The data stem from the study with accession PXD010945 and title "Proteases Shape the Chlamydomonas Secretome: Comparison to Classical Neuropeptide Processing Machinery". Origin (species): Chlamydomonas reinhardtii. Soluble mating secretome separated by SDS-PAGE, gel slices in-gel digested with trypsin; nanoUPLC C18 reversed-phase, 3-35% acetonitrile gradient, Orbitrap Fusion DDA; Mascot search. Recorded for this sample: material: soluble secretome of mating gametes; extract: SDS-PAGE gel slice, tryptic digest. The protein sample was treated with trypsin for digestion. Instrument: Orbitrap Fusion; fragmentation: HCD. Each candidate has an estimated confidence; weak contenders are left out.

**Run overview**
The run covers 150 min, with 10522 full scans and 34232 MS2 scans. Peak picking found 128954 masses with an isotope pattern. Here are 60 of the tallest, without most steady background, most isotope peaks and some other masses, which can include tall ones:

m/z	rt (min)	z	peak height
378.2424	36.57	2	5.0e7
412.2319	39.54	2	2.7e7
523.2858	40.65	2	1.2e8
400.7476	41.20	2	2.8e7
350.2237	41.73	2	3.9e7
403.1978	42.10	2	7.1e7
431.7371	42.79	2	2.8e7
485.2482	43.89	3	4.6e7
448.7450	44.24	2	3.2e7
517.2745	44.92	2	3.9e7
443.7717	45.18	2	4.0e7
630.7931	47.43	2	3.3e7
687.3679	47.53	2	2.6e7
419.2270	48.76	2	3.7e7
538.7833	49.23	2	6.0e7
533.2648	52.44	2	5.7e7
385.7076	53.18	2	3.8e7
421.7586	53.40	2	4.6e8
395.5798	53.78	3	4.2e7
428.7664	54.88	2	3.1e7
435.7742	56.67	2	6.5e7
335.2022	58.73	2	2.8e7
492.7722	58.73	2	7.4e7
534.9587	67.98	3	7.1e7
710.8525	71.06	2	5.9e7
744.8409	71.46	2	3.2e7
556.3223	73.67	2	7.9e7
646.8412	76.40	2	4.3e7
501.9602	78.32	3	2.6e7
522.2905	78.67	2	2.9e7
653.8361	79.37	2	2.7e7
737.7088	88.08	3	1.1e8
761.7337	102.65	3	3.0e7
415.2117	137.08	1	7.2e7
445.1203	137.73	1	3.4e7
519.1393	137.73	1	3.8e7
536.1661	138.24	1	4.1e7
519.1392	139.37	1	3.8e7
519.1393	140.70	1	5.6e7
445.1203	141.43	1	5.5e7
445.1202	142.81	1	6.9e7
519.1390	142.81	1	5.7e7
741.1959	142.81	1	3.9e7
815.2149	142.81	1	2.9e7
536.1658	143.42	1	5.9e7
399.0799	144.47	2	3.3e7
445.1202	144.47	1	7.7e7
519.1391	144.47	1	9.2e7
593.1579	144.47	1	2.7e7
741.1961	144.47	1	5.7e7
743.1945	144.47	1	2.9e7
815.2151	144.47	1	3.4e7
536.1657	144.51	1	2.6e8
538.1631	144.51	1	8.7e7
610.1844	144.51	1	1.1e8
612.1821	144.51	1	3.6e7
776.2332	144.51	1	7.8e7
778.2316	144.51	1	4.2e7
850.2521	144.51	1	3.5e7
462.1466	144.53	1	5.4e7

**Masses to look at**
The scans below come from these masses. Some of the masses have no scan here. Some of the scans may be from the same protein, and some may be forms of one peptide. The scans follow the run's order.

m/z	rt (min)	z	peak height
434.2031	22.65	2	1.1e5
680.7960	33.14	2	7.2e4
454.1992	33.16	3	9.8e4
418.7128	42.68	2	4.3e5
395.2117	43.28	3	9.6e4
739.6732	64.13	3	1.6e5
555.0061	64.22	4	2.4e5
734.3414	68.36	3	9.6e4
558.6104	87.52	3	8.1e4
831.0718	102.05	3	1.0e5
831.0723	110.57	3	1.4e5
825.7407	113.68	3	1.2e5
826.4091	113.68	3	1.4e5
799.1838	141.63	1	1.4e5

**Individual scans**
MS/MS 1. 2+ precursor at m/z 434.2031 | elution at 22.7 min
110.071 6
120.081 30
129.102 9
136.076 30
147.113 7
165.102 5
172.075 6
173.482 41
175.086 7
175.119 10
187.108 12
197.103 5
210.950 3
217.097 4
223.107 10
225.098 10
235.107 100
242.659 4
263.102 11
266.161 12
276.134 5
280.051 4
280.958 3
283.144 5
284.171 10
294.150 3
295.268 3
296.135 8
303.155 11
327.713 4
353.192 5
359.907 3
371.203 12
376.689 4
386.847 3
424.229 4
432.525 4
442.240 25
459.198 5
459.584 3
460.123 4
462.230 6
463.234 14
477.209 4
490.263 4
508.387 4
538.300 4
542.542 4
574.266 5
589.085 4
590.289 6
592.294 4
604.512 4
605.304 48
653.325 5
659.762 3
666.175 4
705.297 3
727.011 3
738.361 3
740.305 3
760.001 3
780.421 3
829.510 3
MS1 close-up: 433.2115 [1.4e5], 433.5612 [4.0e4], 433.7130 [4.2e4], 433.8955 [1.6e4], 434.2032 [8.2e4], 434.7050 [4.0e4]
Best match: DFYASHK, probability 0.99
Identified fragments:
110.071 imm H
120.081 imm F
129.102 y1-H2O+
136.076 imm Y
147.113 y1+
197.103 SH-CO internal
225.098 SH internal
235.107 a2+
263.102 b2+
266.161 y2-H2O+
284.171 y2+
294.150 y5-H2O++
296.135 ASH internal
303.155 y5++
353.192 y3-H2O+
371.203 y3+
376.689 y6++
424.229 y4-H2O+
442.240 y4+
459.198 YASH internal
605.304 y5+

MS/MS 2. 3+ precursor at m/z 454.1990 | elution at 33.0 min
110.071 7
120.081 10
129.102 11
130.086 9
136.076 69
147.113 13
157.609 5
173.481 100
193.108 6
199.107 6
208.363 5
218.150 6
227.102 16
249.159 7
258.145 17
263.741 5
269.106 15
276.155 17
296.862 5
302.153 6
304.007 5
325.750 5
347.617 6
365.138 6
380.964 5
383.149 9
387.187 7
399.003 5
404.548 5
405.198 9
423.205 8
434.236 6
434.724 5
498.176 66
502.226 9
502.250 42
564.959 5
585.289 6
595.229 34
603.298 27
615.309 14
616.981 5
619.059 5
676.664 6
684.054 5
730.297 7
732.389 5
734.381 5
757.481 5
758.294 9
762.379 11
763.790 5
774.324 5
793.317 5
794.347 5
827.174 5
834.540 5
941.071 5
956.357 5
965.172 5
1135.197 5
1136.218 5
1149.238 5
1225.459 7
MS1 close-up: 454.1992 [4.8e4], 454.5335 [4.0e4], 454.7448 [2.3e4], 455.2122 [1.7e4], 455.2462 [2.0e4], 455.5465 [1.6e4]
Best match: HMNDPYTPEEK, probability 0.99
Identified fragments:
110.071 imm H
129.102 y1-H2O+
130.086 y1-NH3+
136.076 imm Y
147.113 y1+
199.107 TP internal
227.102 PE internal
258.145 y2-H2O+
269.106 b2+
276.155 y2+
302.153 y5++
365.138 b3-H2O+
383.149 b3+
387.187 y3-H2O+
405.198 y3+
423.205 y7-H2O++
498.176 b4+
502.250 y4+
585.289 y5-H2O+
595.229 b5+
603.298 y5+
730.297 a6+
758.294 b6+

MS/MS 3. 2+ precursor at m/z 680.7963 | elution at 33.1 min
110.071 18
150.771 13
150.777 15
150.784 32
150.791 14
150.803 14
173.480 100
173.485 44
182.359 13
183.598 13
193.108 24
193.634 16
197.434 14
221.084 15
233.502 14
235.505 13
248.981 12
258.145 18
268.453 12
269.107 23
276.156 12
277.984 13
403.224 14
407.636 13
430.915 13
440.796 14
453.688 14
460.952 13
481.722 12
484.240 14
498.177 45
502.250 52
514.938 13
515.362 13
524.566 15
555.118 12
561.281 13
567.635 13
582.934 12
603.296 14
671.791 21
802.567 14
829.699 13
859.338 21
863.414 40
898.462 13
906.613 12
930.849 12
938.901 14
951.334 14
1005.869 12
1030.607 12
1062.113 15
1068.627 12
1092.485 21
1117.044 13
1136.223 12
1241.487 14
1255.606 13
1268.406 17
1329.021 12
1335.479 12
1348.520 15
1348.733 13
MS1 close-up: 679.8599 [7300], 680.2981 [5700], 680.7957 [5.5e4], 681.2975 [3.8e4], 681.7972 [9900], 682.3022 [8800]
Same neutral mass as scan 2, at another charge and at about the same time. The peaks in common include that scan's b2+, b4+, y2+, y4+ and y5+.
Best match: HMNDPYTPEEK, probability 0.99
Identified fragments:
110.071 imm H
258.145 y2-H2O+
269.107 b2+
276.156 y2+
484.240 y4-H2O+
498.177 b4+
502.250 y4+
603.296 y5+
671.791 precursor-H2O++
859.338 b7+
863.414 y7+
1092.485 y9+

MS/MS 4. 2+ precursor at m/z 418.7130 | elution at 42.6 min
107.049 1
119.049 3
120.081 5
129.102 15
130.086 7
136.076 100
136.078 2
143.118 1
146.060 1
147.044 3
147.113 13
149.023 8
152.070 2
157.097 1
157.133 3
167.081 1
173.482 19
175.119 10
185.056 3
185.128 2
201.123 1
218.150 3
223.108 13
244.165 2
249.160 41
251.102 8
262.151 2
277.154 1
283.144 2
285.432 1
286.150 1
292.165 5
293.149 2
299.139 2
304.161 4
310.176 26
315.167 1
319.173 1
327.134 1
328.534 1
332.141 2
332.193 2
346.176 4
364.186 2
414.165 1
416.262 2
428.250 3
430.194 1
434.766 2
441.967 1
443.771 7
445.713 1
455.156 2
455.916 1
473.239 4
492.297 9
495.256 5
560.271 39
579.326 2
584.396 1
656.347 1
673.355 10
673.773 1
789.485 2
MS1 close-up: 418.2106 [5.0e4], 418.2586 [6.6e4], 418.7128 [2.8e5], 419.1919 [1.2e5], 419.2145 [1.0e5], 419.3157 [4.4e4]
Best match: unassigned

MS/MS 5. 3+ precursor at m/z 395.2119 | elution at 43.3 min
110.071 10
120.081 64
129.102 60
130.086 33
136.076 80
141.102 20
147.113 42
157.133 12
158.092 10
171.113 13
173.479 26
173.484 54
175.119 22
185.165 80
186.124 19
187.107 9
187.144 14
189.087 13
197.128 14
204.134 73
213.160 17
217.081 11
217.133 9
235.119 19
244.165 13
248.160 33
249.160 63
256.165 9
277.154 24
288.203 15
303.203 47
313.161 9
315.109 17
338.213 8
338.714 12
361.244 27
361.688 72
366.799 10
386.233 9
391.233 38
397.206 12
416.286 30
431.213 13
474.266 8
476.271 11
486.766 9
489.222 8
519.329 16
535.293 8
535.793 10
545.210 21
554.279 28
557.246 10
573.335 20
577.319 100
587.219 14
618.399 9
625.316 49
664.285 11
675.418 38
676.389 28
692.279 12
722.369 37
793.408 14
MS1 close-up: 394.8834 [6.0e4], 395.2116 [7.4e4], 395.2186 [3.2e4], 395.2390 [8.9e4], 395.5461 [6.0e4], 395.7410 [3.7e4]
Best match: NPHQSGFLVGK, probability 0.99
Identified fragments:
110.071 imm H
120.081 imm F
129.102 y1-H2O+
130.086 y1-NH3+
147.113 y1+
186.124 y2-H2O+
187.107 y2-NH3+
204.134 y2+
303.203 y3+
416.286 y4+
486.766 y9++
535.293 y10++
535.793 y10++ isotope

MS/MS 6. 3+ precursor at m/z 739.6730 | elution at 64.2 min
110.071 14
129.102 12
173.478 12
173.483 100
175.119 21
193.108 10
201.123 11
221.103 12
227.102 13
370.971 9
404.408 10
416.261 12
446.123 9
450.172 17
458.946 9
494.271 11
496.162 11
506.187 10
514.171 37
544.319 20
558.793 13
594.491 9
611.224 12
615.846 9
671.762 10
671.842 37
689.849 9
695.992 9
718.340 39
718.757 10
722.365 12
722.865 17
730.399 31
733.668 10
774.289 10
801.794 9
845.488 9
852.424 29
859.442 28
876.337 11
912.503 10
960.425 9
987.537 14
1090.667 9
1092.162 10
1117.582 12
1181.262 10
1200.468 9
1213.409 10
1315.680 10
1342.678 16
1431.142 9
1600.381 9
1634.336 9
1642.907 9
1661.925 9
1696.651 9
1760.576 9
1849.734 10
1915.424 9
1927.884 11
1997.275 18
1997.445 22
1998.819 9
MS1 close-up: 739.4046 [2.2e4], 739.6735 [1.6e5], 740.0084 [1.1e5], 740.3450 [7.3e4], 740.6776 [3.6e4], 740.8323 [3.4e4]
Best match: HM(+15.99)NDPYTPEEKEWQQIR, probability 0.99
Identified fragments:
110.071 imm H
175.119 y1+
221.103 b2-CH4SO+
416.261 y3+
450.172 b4-CH4SO+
494.271 y7++
496.162 b4-H2O+
514.171 b4+
544.319 y4+
558.793 y8++
611.224 b5+
671.842 y10++
718.340 precursor-CH4SO+++
722.365 y11++
722.865 y11++ isotope
730.399 y5+
733.668 precursor-H2O+++
774.289 b6+
852.424 y13++
859.442 y6+
987.537 y7+
1342.678 y10+

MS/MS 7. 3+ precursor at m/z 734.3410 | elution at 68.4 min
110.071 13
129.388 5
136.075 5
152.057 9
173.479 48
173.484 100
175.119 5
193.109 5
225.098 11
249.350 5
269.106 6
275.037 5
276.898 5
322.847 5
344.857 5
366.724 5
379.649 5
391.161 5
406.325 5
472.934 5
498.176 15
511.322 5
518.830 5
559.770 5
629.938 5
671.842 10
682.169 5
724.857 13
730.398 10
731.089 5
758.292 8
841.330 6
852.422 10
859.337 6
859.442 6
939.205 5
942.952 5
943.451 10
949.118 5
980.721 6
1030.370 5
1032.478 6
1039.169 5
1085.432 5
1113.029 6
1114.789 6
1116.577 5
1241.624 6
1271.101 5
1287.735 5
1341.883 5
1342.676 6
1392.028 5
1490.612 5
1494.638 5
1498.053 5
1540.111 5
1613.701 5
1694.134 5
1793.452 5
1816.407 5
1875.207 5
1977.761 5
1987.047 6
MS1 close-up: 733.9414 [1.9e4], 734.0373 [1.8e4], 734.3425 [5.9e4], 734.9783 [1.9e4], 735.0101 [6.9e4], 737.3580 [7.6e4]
Compared with scan 6, this peptide measures about 16.00 Da lighter. The peaks in common include that scan's y1+, y5+, y6+, y10+, y10++ and y13++. Shifted by that mass: that scan's b4+ to 498.176, b6+ to 758.292.
Best match: HMNDPYTPEEKEWQQIR, probability 0.99
Identified fragments:
110.071 imm H
136.075 imm Y
175.119 y1+
269.106 b2+
379.649 b6++
498.176 b4+
671.842 y10++
730.398 y5+
758.292 b6+
841.330 b7-H2O+
852.422 y13++
859.337 b7+
859.442 y6+
1032.478 y16++
1085.432 b9+
1116.577 y8+
1342.676 y10+

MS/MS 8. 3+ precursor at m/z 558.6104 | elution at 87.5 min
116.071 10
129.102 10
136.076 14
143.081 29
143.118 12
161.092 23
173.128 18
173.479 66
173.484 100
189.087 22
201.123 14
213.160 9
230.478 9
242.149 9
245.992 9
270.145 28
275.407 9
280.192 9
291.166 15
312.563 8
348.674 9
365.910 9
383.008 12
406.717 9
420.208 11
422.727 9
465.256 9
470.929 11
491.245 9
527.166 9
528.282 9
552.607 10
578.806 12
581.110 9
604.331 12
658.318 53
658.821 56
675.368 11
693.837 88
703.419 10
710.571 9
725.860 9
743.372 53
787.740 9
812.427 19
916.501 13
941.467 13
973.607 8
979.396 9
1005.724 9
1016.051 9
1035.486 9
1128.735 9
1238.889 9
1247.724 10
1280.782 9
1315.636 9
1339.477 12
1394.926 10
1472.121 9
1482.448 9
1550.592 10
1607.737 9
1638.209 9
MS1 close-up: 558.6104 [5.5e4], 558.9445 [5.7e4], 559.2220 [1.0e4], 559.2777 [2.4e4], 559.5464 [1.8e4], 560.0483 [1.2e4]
Best match: STVAC(+57.02)TLEHALAESGK, probability 0.99
Identified fragments:
129.102 y1-H2O+
161.092 a2+
189.087 b2+
270.145 b3-H2O+
291.166 y3+
406.717 y8++
420.208 y4+
491.245 y5+
552.607 precursor-H2O+++
604.331 y6+
658.318 y12++
658.821 y12++ isotope
675.368 y7+
693.837 y13++
743.372 y14++
812.427 y8+
941.467 y9+
1315.636 y12+

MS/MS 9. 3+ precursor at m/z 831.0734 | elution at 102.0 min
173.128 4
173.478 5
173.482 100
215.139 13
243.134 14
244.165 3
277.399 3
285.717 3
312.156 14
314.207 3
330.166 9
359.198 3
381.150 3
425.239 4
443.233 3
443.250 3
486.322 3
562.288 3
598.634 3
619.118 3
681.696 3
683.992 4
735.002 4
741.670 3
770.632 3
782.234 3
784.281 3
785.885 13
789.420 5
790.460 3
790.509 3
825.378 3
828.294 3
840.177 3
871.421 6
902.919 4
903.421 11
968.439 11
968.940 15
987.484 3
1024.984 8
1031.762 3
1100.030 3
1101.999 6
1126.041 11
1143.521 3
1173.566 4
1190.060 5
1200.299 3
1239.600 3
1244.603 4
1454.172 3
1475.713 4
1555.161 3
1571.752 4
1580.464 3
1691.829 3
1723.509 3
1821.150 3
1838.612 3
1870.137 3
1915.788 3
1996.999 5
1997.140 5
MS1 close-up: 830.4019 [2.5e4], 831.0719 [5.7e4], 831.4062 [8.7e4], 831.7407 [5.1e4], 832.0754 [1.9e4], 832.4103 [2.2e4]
Best match: IESILMSM(+15.99)PQTASWLYDHQPK, probability 0.80; else IESILM(+15.99)SMPQTASWLYDHQPK, probability 0.05
The peaks do not settle the modification site.
Identified fragments under the best match:
215.139 a2+
243.134 b2+
244.165 y2+
312.156 b3-H2O+
314.207 SIL internal
330.166 b3+
381.150 DHQ internal
425.239 b4-H2O+
443.250 b4+
785.885 y13++
902.919 y15++
968.439 y16++
968.940 y16++ isotope
1024.984 y17++
1173.566 y9+
1244.603 y10+

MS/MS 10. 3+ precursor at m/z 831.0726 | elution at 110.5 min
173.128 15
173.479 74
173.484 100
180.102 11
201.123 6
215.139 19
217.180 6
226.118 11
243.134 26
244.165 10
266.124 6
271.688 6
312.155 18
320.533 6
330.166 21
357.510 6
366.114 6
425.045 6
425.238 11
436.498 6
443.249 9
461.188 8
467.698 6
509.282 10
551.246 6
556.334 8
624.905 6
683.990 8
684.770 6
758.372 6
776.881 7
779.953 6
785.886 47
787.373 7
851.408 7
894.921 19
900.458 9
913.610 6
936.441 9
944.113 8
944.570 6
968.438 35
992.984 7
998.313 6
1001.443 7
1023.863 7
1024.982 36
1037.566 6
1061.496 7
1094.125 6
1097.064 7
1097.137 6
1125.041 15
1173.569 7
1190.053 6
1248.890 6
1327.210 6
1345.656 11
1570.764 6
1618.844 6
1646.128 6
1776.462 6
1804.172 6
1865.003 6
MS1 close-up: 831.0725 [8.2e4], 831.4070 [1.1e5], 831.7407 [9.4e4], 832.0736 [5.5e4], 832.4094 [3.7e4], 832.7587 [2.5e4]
Best match: IESILM(+15.99)SMPQTASWLYDHQPK, probability 0.98
Identified fragments:
173.128 SI-CO internal
201.123 SI internal
215.139 a2+
226.118 PQ internal
243.134 b2+
244.165 y2+
266.124 HQ internal
312.155 b3-H2O+
330.166 b3+
366.114 M(+15.99)SM internal
425.238 b4-H2O+
443.249 b4+
509.282 y4+
556.334 b5+
776.881 y13-H2O++
785.886 y13++
787.373 y6+
851.408 y14++
894.921 y15++
900.458 y7+
936.441 y16-CH4SO++
968.438 y16++
992.984 y17-CH4SO++
1024.982 y17++
1125.041 y19++
1173.569 y9+
1345.656 y11+
1570.764 y13+

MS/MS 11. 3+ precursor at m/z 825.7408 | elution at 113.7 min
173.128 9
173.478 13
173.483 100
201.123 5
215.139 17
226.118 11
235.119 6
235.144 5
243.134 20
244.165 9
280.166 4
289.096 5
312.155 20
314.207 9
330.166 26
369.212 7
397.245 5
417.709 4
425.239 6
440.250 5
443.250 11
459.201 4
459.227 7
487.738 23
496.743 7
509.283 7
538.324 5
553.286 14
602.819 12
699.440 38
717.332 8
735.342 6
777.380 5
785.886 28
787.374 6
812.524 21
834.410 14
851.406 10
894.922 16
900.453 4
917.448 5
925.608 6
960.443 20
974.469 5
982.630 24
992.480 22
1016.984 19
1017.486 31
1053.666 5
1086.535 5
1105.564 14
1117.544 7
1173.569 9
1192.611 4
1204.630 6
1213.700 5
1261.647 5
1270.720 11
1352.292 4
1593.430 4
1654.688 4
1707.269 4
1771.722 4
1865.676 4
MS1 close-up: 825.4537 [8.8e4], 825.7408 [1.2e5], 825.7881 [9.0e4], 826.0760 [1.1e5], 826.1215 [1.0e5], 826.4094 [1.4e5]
Against scan 10, this peptide measures about 16.00 Da lighter. Recurring here: scan 10's y2+, y4+, y6+, y7+, y9+, y13++, y14++ and y15++. Moved by the same mass, divided by the ion's charge: that scan's y16++ to 960.443, y17++ to 1016.984.
Best match: IESILMSMPQTASWLYDHQPK, probability 0.99
Identified fragments:
215.139 a2+
243.134 b2+
244.165 y2+
312.155 b3-H2O+
314.207 SIL internal
330.166 b3+
425.239 b4-H2O+
443.250 b4+
509.283 y4+
538.324 b5-H2O+
785.886 y13++
787.374 y6+
851.406 y14++
894.922 y15++
900.453 y7+
960.443 y16++
1016.984 y17++
1017.486 y17++ isotope
1086.535 y8+
1173.569 y9+
Probable co-eluting peptide: HPNAESVVTGIVGC(+57.02)AGLLPTVAAIK [z=3] - b2+ 235.119, y7+ 699.440, b7+ 735.342, y8+ 812.524, b8+ 834.410, y9+ 925.608, y10+ 982.630, b10+ 992.480, y11+ 1053.666, b11+ 1105.564, b12+ 1204.630, y12+ 1213.700, b13+ 1261.647, y13+ 1270.720

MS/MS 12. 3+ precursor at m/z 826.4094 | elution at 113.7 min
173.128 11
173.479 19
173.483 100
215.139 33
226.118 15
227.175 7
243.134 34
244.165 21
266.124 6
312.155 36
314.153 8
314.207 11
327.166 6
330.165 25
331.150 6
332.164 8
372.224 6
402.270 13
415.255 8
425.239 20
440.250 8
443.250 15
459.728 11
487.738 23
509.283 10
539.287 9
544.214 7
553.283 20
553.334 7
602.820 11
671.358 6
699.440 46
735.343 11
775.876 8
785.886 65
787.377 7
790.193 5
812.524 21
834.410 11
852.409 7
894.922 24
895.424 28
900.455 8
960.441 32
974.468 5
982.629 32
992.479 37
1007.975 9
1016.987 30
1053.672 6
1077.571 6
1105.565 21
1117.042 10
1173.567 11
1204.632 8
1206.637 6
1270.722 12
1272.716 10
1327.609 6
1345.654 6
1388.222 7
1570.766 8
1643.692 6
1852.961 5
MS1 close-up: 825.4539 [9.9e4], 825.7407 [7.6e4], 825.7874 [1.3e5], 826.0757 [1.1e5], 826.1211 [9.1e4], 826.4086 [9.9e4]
Best match: IESILMSMPQTASWLYDHQPK isolated at M+2, probability 0.99
Identified fragments:
215.139 a2+
243.134 b2+
244.165 y2+
312.155 b3-H2O+
314.153 LMS-H2O internal
314.207 SIL internal
327.166 PQT internal
330.165 b3+
332.164 LMS internal
372.224 y3+
415.255 a4+
425.239 b4-H2O+
443.250 b4+
509.283 y4+
544.214 YDHQ internal
785.886 y13++
787.377 y6+
894.922 y15++
895.424 y15++ isotope
900.455 y7+
960.441 y16++
1007.975 y17-H2O++
1016.987 y17++
1117.042 y19++
1173.567 y9+
1345.654 y11+
1570.766 y13+

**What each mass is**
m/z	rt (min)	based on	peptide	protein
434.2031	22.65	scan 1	DFYASHK	Glutathione S-transferase (A0A2K3E438)
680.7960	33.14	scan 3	HMNDPYTPEEK	Cpx1
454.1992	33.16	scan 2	HMNDPYTPEEK	Cpx1
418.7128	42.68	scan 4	unknown	-
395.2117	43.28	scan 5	NPHQSGFLVGK	Glutathione S-transferase (A0A2K3E438)
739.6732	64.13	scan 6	HM(+15.99)NDPYTPEEKEWQQIR	Cpx1
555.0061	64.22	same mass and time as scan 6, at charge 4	HM(+15.99)NDPYTPEEKEWQQIR	Cpx1
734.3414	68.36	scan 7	HMNDPYTPEEKEWQQIR	Cpx1
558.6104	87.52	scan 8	STVAC(+57.02)TLEHALAESGK	EZY13
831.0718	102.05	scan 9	IESILMSM(+15.99)PQTASWLYDHQPK (site uncertain)	Cpx1
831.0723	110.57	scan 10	IESILM(+15.99)SMPQTASWLYDHQPK	Cpx1
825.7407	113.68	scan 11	IESILMSMPQTASWLYDHQPK	Cpx1
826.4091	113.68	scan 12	IESILMSMPQTASWLYDHQPK isolated at M+2	Cpx1
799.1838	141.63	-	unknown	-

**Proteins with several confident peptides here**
- Scans 1 and 5: 2 peptides of Glutathione S-transferase (CHLRE_02g142200v5, A0A2K3E438). These scans cover residues 125-131 and 163-173 of its 236 residues.
- Scans 2, 3, 6, 7, 9, 10, 11 and 12: 3 peptides of coproporphyrinogen oxidase (Cpx1, Q9S7V1). These scans cover residues 285-301 and 326-346 of its 365 residues.